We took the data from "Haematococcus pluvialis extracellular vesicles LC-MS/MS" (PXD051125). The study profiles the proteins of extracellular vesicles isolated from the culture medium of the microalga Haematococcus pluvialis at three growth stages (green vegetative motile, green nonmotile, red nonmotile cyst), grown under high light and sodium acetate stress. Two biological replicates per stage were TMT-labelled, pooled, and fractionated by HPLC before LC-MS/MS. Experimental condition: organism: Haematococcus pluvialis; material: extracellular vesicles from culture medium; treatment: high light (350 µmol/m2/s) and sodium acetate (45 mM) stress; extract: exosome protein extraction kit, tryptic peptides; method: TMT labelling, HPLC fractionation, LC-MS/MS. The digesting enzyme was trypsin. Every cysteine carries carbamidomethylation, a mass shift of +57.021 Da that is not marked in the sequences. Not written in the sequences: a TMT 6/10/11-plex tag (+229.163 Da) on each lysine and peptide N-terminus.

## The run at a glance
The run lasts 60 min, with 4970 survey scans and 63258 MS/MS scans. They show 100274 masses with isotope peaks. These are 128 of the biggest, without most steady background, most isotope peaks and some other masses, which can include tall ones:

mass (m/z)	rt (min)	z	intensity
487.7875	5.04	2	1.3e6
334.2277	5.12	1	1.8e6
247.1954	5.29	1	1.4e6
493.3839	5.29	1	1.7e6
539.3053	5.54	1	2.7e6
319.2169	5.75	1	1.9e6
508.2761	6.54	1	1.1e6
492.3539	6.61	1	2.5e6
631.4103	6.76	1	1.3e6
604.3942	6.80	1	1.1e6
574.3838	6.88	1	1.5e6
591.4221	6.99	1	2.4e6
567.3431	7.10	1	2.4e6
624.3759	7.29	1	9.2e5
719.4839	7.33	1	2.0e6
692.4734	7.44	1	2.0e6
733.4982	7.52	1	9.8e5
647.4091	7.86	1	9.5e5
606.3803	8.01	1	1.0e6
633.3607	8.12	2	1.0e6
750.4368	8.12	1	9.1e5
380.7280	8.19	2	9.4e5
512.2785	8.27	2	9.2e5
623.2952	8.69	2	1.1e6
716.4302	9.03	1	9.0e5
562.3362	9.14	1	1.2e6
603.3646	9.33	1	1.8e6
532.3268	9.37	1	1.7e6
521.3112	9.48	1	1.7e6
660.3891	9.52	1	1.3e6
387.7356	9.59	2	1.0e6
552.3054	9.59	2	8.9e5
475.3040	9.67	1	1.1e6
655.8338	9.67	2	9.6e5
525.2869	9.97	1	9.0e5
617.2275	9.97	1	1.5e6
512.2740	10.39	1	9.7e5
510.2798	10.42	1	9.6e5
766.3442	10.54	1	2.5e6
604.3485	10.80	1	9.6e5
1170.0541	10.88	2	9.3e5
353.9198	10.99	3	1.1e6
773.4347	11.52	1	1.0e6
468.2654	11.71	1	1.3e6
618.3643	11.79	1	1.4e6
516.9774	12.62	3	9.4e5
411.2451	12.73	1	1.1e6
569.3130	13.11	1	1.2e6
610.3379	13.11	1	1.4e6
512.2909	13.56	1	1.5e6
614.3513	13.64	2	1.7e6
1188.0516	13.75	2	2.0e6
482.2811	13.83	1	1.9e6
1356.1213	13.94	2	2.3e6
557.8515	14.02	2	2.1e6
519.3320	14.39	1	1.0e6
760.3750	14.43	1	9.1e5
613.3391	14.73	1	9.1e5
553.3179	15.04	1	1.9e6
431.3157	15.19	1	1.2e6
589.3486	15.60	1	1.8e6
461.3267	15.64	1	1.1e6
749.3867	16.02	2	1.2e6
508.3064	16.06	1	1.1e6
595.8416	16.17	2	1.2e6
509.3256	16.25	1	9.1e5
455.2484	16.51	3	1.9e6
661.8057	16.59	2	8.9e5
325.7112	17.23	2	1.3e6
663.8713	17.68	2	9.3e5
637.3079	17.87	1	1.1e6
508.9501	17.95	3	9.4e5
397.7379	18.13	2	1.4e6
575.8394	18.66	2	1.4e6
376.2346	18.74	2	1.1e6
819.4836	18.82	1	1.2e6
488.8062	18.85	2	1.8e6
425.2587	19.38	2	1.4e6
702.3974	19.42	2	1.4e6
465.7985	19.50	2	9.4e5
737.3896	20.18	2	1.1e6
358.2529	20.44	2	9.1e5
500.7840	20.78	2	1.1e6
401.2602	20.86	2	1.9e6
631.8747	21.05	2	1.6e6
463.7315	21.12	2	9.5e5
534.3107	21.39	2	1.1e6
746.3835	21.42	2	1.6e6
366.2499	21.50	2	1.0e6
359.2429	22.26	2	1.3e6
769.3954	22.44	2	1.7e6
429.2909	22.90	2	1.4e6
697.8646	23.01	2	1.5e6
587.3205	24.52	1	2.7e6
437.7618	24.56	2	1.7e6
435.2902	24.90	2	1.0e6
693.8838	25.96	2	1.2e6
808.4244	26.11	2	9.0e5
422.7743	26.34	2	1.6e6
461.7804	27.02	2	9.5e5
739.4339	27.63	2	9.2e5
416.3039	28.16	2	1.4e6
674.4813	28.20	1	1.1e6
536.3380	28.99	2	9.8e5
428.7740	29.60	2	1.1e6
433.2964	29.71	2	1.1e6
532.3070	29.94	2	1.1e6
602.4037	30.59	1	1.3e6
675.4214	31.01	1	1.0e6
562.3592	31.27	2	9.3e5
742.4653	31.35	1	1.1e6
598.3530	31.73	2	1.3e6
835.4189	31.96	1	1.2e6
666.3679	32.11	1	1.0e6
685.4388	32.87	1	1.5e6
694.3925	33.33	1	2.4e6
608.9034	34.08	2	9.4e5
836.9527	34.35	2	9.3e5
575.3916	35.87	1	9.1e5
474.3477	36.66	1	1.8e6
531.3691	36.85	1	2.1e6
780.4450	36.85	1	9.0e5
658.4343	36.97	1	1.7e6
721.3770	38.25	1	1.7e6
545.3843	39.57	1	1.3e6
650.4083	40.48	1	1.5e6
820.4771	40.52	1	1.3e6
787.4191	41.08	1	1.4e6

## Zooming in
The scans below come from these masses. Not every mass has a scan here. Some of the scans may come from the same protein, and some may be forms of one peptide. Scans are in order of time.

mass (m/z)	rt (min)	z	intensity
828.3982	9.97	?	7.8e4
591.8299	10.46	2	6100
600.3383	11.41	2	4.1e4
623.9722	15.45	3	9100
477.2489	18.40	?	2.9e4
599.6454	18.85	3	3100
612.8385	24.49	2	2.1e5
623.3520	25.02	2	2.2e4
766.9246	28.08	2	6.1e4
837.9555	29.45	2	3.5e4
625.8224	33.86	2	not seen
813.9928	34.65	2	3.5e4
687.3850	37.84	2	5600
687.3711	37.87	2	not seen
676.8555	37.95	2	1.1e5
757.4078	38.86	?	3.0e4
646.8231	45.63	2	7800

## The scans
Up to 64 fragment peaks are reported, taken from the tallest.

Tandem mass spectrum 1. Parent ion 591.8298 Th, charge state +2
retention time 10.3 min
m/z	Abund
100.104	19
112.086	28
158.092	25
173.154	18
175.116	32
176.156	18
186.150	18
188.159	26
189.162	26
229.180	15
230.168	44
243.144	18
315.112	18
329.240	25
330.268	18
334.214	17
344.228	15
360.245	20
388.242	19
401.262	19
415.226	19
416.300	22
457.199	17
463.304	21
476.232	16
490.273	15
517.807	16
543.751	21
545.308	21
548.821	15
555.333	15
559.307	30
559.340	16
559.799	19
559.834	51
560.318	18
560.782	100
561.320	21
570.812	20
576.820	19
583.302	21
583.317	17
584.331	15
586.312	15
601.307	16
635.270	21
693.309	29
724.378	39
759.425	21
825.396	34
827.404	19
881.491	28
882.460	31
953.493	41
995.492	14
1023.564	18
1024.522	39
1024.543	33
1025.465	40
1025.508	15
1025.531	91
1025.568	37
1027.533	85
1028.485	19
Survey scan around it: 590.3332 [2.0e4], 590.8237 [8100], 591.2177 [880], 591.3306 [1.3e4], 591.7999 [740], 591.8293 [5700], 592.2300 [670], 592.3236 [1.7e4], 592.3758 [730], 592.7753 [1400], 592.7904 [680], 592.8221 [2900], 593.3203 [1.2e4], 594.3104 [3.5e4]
Interpretation: ASATCSK
Confidence: weak
Fragment ions: y2 463.304, y4 724.378, y6 882.460, b2 388.242, b4 560.318, a2 360.245, precursor-NH3 2+ 583.317, tag ion 230.168

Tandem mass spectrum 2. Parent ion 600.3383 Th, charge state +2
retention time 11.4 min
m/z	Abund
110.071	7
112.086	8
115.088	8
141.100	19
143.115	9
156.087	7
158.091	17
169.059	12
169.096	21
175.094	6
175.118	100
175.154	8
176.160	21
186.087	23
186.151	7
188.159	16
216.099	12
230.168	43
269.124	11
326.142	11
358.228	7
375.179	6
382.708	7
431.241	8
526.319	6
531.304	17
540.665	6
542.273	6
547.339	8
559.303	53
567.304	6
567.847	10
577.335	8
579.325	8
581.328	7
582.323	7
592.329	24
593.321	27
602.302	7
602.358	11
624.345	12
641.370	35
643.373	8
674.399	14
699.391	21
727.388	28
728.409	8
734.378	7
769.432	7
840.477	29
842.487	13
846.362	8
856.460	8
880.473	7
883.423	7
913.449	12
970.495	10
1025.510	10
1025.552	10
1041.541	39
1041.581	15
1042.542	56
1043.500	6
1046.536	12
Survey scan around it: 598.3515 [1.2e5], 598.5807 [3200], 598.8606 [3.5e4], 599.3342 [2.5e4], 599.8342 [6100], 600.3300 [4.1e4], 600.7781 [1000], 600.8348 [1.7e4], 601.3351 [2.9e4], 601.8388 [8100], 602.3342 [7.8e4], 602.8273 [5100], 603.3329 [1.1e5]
Interpretation: NSQPALGQR
Confidence: strong
Fragment ions: y1 175.118, y6 641.370, y7 769.432, y8 856.460, b2 431.241, b3 559.303, b5 727.388, b6 840.477, b8 1025.552, y1-NH3 158.091, y6-NH3 624.345, b3-NH3 542.273, b7-NH3 880.473, a3 531.304, a5 699.391, imm(R-NH3) 112.086, tag ion 230.168

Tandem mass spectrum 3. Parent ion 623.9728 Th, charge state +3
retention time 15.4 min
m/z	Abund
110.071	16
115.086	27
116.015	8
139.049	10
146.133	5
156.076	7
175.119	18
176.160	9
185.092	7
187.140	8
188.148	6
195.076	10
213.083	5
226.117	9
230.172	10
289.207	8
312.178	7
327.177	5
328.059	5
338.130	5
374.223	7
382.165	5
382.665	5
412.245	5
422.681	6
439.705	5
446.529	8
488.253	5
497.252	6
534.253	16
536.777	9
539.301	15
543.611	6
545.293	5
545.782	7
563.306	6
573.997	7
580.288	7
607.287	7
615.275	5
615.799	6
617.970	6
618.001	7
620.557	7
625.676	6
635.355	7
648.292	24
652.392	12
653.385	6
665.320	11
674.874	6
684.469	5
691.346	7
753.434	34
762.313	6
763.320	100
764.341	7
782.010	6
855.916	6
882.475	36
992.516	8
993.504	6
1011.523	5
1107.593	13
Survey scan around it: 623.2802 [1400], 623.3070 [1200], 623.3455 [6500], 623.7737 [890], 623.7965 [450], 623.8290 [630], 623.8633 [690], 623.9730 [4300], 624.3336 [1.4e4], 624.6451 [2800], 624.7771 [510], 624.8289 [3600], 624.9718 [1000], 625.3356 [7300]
Interpretation: SGCNDPQETLQVHR
Confidence: very strong
Fragment ions: y1 175.119, y2 312.178, y4 539.301, y5 652.392, y6 753.434, y7 882.475, y9 1107.593, b2 374.223, b3 534.253, b4 648.292, b5 763.320, y5-NH3 635.355, y8-H2O 992.516, y8-NH3 993.504, y8-NH3 2+ 497.252, y9-H2O 2+ 545.293, y9-NH3 2+ 545.782, a1 289.207, precursor-H2O 3+ 617.970, internal PQ 226.117, imm(H) 110.071

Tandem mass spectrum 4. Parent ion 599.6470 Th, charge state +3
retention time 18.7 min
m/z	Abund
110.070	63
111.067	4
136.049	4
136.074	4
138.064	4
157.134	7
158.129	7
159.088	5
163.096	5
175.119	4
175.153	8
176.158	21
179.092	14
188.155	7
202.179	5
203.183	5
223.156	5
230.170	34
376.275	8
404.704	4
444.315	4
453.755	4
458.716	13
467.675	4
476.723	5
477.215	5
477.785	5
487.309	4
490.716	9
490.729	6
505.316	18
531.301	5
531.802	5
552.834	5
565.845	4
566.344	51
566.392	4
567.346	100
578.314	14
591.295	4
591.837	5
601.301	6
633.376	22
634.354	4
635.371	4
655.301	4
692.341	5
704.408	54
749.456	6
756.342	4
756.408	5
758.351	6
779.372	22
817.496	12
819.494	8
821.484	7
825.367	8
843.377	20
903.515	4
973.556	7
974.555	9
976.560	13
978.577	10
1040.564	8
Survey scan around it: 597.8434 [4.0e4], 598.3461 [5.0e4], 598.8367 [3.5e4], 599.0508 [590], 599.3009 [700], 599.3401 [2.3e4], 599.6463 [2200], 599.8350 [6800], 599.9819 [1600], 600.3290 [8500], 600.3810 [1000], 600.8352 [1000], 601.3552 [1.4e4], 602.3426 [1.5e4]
Interpretation: YM[+15.9949]DTSHLAQEK
Confidence: very strong
Fragment ions: y1 376.275, y2 505.316, y3 633.376, y4 704.408, y5 817.496, y6 2+ 477.785, b3 655.301, b4 756.342, b5 843.377, b6 2+ 490.716, y2-H2O 487.309, b3-CH4SO 591.295, b4-CH4SO 692.341, b5-CH4SO 779.372, b5-H2O 825.367, precursor-CH4SO 3+ 578.314, imm(H) 110.070, imm(Y) 136.074, tag ion 230.170

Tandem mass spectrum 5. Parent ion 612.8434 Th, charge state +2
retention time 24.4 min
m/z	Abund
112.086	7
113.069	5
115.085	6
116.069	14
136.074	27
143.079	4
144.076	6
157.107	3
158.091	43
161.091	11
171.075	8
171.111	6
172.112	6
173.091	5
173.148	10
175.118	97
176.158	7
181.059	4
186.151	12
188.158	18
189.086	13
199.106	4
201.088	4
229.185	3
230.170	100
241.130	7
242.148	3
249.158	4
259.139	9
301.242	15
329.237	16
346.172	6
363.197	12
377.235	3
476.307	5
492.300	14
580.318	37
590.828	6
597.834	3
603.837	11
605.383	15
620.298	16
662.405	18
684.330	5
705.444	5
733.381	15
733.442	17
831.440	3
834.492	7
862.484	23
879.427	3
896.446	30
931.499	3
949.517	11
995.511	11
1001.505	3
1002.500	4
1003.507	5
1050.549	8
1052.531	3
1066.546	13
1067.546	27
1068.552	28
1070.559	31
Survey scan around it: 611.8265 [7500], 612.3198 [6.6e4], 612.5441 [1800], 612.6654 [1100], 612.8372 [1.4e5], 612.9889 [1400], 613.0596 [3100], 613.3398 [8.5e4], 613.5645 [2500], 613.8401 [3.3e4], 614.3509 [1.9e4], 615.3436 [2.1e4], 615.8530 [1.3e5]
Interpretation: VYLGAESTR
Confidence: very strong
Fragment ions: y1 175.118, y3 363.197, y6 620.298, y7 733.381, y8 896.446, b1 329.237, b2 492.300, b3 605.383, b4 662.405, b5 733.442, b6 862.484, b7 949.517, y1-H2O 157.107, y1-NH3 158.091, y2-NH3 259.139, y3-NH3 346.172, b7-H2O 931.499, a1 301.242, a5 705.444, a6 834.492, precursor-H2O 2+ 603.837, internal ST-CO 161.091, internal ST-H2O 171.075, internal LG 171.111, internal AE-CO 173.091, internal ST 189.086, internal AE 201.088, internal LGA 242.148, imm(R-NH3) 112.086, imm(Y) 136.074, tag ion 230.170

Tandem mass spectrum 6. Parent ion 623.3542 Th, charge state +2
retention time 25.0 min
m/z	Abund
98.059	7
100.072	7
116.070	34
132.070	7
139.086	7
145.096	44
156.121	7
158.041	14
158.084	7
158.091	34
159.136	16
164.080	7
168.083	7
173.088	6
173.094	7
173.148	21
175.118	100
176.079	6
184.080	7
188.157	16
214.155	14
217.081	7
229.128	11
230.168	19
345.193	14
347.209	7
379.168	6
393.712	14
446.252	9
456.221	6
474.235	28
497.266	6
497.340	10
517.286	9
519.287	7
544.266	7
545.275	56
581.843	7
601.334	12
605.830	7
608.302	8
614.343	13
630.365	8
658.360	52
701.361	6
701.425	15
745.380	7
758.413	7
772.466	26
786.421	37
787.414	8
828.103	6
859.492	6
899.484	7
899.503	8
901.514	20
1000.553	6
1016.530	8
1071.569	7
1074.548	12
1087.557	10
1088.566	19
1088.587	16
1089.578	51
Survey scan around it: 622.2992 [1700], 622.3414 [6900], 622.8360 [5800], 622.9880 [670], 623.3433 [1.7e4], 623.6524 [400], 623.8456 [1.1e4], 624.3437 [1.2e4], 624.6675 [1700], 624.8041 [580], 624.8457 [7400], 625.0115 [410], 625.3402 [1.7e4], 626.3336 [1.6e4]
Interpretation: DEAIQLTAR
Confidence: very strong
Fragment ions: y1 175.118, y3 347.209, y6 701.425, y7 772.466, y8 901.514, b1 345.193, b2 474.235, b3 545.275, b4 658.360, b5 786.421, b6 899.503, b7 1000.553, b8 1071.569, y1-NH3 158.091, y2-NH3 229.128, b2-H2O 456.221, a2 446.252, a3 517.286, a4 630.365, precursor-H2O 2+ 614.343, tag ion 230.168

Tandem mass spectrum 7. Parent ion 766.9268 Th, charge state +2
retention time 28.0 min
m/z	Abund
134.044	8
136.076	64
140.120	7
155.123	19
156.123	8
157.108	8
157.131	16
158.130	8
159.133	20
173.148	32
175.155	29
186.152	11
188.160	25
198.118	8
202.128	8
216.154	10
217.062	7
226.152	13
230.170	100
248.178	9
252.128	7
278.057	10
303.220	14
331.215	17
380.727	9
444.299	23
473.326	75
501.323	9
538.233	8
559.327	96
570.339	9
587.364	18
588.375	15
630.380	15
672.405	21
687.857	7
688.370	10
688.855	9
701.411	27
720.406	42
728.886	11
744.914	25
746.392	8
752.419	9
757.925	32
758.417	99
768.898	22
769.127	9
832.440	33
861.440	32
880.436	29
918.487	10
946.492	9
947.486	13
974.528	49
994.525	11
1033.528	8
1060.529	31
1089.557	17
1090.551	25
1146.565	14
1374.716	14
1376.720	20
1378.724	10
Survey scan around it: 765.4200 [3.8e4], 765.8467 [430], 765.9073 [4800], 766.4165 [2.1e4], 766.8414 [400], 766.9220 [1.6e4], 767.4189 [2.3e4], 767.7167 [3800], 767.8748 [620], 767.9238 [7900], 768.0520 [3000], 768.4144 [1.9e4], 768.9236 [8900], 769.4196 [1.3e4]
Interpretation: TIDLCNNPK
Confidence: very strong
Fragment ions: y2 473.326, y3 587.364, y4 701.411, y5 861.440, y6 974.528, y7 1089.557, b1 331.215, b2 444.299, b3 559.327, b4 672.405, b5 832.440, b6 946.492, b7 1060.529, y3-NH3 570.339, a1 303.220, a6 918.487, precursor-H2O 2+ 757.925, precursor-NH3 2+ 758.417, tag ion 230.170

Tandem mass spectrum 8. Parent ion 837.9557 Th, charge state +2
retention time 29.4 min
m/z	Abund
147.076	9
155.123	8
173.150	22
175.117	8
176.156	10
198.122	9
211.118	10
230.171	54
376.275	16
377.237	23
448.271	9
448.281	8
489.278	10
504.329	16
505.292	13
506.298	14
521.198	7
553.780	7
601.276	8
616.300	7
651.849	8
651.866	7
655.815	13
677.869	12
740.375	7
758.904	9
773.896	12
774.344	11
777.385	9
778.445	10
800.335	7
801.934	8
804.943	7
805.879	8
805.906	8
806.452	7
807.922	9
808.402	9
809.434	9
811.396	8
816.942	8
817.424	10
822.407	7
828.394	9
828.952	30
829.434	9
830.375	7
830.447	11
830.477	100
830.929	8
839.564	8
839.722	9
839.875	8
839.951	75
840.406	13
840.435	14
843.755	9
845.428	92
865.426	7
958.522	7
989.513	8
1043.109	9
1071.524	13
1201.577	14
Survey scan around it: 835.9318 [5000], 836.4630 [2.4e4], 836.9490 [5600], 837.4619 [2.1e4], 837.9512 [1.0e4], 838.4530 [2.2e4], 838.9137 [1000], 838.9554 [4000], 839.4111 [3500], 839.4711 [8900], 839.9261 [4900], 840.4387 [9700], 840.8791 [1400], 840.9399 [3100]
Interpretation: FAGPQDPEEVK
Confidence: very strong
Fragment ions: y1 376.275, y5 830.477, b1 377.237, b2 448.281, b3 505.292, b6 845.428, b8 1071.524, b6-NH3 828.394, precursor-H2O 2+ 828.952, precursor-NH3 2+ 829.434, tag ion 230.171

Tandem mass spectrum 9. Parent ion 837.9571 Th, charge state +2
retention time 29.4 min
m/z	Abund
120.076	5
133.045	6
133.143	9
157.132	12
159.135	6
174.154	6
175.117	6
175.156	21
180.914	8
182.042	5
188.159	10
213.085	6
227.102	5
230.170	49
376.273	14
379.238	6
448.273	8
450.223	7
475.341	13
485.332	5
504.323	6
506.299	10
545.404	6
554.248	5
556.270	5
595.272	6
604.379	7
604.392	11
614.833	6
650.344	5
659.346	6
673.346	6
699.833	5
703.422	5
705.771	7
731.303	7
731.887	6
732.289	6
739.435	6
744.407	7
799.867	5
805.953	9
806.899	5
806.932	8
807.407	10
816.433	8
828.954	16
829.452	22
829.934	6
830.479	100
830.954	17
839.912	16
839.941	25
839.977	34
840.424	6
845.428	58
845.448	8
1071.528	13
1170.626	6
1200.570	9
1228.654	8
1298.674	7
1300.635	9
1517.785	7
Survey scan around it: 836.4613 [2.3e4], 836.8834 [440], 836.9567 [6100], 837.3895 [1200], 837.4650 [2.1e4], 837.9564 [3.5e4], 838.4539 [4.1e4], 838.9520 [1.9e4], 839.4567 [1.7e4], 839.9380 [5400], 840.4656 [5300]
Same precursor as scan 8 and at about the same time. Recurring here: that scan's b2, b6, b8, y1 and y5.
Interpretation: FAGPQDPEEVK
Confidence: very strong
Fragment ions: y1 376.273, y2 475.341, y3 604.392, y5 830.479, y8 1170.626, y10 1298.674, b2 448.273, b6 845.428, b8 1071.528, b9 1200.570, precursor-H2O 2+ 828.954, precursor-NH3 2+ 829.452, tag ion 230.170

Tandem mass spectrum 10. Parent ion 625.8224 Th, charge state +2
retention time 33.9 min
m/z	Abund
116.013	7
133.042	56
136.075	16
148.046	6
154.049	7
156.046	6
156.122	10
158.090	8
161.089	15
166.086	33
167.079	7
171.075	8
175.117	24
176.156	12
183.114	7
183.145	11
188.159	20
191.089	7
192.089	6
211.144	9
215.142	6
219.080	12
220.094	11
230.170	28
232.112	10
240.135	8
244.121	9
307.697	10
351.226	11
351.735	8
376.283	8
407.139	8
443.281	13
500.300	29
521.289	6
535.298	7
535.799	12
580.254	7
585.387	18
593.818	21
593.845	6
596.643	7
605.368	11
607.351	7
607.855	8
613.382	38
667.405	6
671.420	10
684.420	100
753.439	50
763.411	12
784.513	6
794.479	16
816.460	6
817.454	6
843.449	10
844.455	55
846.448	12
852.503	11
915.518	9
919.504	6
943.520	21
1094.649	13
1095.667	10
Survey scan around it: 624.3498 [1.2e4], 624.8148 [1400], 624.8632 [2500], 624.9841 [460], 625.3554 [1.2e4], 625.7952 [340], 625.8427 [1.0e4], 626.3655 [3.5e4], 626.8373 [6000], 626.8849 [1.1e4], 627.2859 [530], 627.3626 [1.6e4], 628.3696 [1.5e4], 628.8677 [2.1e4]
Interpretation: VNGLACVM[+15.9949]AA
Confidence: very strong
Fragment ions: y2 161.089, b2 443.281, b3 500.300, b4 613.382, b5 684.420, b6 844.455, b7 943.520, b5-NH3 667.405, a4 585.387, a6 816.460, a7 915.518, precursor-CH4SO 2+ 593.818, internal CVM[+15.9949] 407.139, imm(C(cam)) 133.042, tag ion 230.170

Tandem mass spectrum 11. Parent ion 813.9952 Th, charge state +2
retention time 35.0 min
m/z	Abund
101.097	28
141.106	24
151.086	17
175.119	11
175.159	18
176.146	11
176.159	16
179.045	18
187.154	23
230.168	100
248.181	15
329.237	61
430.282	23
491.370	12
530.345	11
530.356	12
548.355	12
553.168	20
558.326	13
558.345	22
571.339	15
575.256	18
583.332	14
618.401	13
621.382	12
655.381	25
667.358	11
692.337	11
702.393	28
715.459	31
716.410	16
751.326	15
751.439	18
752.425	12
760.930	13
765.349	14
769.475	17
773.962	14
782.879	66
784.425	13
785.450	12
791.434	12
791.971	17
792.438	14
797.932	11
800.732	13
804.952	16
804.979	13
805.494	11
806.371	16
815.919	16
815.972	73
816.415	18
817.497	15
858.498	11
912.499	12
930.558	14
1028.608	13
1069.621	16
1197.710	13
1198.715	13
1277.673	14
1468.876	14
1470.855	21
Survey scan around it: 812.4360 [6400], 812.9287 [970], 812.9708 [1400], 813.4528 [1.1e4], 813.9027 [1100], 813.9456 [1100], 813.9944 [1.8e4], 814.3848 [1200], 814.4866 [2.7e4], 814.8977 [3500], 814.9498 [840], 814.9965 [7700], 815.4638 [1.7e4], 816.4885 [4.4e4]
Interpretation: VTQGSLPPELK
Confidence: weak
Fragment ions: y3 618.401, y4 715.459, y9 1197.710, b1 329.237, b2 430.282, b3 558.345, b5 702.393, a3 530.345, precursor-H2O 2+ 804.979, precursor-NH3 2+ 805.494, tag ion 230.168, y9 iso1 1198.715

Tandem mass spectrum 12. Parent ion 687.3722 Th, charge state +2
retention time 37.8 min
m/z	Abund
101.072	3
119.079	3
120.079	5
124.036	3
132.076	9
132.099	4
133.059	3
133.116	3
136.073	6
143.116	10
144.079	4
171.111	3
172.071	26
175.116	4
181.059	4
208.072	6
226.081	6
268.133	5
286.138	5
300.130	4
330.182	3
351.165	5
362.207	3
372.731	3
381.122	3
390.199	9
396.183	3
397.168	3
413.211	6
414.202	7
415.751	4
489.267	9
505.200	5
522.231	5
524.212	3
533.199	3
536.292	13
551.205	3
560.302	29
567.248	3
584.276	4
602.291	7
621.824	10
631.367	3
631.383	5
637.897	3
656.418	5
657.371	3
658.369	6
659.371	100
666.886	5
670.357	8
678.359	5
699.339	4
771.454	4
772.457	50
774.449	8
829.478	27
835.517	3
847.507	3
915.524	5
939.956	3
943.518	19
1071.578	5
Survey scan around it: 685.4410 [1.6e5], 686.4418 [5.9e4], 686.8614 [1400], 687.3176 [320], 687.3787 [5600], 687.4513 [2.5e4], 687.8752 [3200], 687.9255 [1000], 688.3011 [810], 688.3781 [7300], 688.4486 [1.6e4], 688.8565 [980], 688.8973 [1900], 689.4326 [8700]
Interpretation: CVAVIGNQNGL
Confidence: very strong
Fragment ions: y1 132.099, y6 602.291, b1 390.199, b2 489.267, b3 560.302, b4 659.371, b5 772.457, b6 829.478, b7 943.518, b8 1071.578, y2-H2O 171.111, y3-NH3 286.138, y4-H2O 413.211, y4-NH3 414.202, a1 362.207, a7 915.524, precursor-H2O 2+ 678.359, internal GN 172.071, internal GNQ 300.130, imm(Q) 101.072

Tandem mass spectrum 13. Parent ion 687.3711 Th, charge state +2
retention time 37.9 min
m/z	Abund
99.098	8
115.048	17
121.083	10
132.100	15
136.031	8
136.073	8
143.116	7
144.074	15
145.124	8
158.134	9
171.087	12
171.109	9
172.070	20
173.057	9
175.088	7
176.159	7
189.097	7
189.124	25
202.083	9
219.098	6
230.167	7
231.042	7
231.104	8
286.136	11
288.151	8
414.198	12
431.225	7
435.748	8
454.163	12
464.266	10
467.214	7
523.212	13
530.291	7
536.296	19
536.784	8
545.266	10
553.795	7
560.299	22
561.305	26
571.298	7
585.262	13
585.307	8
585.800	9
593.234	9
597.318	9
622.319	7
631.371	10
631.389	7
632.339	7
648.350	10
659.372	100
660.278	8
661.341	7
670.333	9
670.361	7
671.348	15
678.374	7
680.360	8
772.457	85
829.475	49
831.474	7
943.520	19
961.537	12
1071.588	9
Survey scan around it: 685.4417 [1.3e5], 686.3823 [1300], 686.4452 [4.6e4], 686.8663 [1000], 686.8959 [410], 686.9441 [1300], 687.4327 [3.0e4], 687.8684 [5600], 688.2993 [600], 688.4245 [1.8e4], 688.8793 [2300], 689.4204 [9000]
Same precursor as scan 12 and at about the same time. Recurring here: scan 12's b3, b4, b5, b6, b7, b8 and y1.
Interpretation: CVAVIGNQNGL
Confidence: very strong
Fragment ions: y1 132.100, y2 189.124, y4 431.225, y5 545.266, b3 560.299, b4 659.372, b5 772.457, b6 829.475, b7 943.520, b8 1071.588, y3-NH3 286.136, y4-NH3 414.198, y6-NH3 585.262, precursor-H2O 2+ 678.374, internal GN 172.070, tag ion 230.167

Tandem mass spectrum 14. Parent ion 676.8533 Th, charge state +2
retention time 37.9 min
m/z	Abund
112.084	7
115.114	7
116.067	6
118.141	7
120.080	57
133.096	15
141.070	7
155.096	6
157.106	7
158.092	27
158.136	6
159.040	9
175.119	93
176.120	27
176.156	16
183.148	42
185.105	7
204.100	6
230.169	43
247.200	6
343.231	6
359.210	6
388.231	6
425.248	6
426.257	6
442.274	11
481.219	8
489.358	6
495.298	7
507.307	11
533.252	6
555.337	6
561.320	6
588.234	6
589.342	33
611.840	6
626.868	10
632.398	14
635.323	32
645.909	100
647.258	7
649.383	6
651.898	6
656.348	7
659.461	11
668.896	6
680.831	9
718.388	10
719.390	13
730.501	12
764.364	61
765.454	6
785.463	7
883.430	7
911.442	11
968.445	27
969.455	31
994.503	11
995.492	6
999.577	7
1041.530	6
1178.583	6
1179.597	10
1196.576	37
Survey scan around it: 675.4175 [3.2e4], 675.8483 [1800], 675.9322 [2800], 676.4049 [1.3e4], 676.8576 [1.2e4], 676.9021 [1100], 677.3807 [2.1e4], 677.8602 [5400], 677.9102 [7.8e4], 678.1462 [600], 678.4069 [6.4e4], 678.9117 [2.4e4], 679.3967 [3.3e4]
Interpretation: EFEEFGPIR
Confidence: very strong
Fragment ions: y1 175.119, y4 442.274, y5 589.342, y6 718.388, y8 994.503, b1 359.210, b3 635.323, b4 764.364, b5 911.442, b6 968.445, b8 1178.583, y1-NH3 158.092, y4-NH3 425.248, imm(F) 120.080, tag ion 230.169, b6 iso1 969.455

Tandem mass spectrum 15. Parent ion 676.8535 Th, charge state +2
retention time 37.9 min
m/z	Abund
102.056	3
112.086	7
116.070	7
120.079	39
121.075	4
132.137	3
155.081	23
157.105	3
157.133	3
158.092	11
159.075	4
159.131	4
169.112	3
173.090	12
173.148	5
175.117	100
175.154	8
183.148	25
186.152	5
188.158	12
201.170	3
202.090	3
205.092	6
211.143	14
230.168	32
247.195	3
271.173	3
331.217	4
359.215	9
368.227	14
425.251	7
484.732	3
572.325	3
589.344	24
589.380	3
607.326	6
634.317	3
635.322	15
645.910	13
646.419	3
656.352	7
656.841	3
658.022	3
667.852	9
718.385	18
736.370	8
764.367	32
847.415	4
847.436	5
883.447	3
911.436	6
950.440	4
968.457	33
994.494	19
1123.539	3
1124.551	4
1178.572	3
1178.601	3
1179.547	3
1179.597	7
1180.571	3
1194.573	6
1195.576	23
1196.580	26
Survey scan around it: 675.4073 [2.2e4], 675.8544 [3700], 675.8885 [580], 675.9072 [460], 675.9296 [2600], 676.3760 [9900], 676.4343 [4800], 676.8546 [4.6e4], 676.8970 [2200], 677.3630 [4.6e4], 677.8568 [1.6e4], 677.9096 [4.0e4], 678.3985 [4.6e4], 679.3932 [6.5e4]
The same precursor as scan 14 and at about the same time. The peaks in common include scan 14's b4, b5, b6, b8, y1, y5, y6 and y8.
Interpretation: EFEEFGPIR
Confidence: very strong
Fragment ions: y1 175.117, y5 589.344, y6 718.385, y7 847.436, y8 994.494, b1 359.215, b3 635.322, b4 764.367, b5 911.436, b6 968.457, b8 1178.601, y1-NH3 158.092, y2-NH3 271.173, y3-NH3 368.227, y4-NH3 425.251, y5-NH3 572.325, b6-H2O 950.440, a1 331.217, a3 607.326, a4 736.370, precursor-H2O 2+ 667.852, internal GP 155.081, internal PI-CO 183.148, internal PI 211.143, imm(E) 102.056, imm(R-NH3) 112.086, imm(F) 120.079, tag ion 230.168

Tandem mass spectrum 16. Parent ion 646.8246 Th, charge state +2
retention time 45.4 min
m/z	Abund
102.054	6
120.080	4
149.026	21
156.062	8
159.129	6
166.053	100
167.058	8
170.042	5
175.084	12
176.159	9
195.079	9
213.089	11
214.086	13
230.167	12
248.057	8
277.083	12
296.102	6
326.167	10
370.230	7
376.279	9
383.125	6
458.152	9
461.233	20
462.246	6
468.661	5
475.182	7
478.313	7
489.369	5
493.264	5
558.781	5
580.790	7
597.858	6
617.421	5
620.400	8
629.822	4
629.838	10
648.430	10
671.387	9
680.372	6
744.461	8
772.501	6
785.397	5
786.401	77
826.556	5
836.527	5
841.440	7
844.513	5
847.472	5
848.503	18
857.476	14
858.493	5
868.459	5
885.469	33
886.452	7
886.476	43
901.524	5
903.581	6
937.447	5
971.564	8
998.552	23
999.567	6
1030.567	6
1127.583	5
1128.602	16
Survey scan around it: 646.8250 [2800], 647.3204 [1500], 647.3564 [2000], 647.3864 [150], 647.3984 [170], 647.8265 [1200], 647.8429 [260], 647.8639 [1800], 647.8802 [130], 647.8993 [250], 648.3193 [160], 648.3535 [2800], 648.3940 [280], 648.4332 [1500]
Interpretation: ACPLDVLEM[+15.9949]
Confidence: very strong
Fragment ions: y1 166.053, b2 461.233, b5 786.401, b6 885.469, b7 998.552, b8 1127.583, y2-H2O 277.083, a6 857.476, internal PLD 326.167, imm(E) 102.054, y1 iso1 167.058

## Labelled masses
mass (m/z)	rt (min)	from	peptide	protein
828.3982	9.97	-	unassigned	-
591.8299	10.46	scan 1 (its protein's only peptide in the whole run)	ASATCSK (uncertain)	Uncharacterized protein (A0A6A0A7P9), if the peptide is right (rests on one peptide)
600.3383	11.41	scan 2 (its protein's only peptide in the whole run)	NSQPALGQR	Cwf21 domain-containing protein (A0A699ZK90) (rests on one peptide)
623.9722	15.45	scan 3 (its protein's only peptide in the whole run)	SGCNDPQETLQVHR	Uncharacterized protein (A0A699YKN3) (rests on one peptide)
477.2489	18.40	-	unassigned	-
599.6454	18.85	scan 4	YM[+15.9949]DTSHLAQEK	carotenoid 9,10-dioxygenase (A0A6A0A1Y9)
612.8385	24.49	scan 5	VYLGAESTR	psaC
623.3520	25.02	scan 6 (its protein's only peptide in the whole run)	DEAIQLTAR	Uncharacterized protein (A0A699ZU96) (rests on one peptide)
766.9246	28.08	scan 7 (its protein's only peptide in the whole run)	TIDLCNNPK	Glyco_transf_24 domain-containing protein (A0A699ZIB0) (rests on one peptide)
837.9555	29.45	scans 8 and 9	FAGPQDPEEVK	RRM domain-containing protein (A0A699ZPF3)
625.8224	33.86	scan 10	VNGLACVM[+15.9949]AA	Glycine cleavage system P protein (A0A699ZT26)
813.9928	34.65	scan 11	VTQGSLPPELK (uncertain)	carotenoid 9,10-dioxygenase (A0A6A0A1Y9), if the peptide is right
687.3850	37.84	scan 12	CVAVIGNQNGL	S5 DRBM domain-containing protein (A0A699ZBD0)
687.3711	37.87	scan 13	CVAVIGNQNGL	S5 DRBM domain-containing protein (A0A699ZBD0)
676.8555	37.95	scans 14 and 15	EFEEFGPIR	RRM domain-containing protein (A0A699ZPF3)
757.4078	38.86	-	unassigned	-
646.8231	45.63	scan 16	ACPLDVLEM[+15.9949]	psaC

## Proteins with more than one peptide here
- Scans 5 and 16: 2 peptides of Photosystem I iron-sulfur center (psaC, A0A0S2ICM7, Haematococcus lacustris). These scans cover residues 20-28 and 67-75 of its 81 residues.
- Scans 8, 9, 14 and 15: 2 peptides of RRM domain-containing protein (HaLaN_17764, A0A699ZPF3, Haematococcus lacustris). These scans cover residues 96-106 and 189-197 of its 239 residues.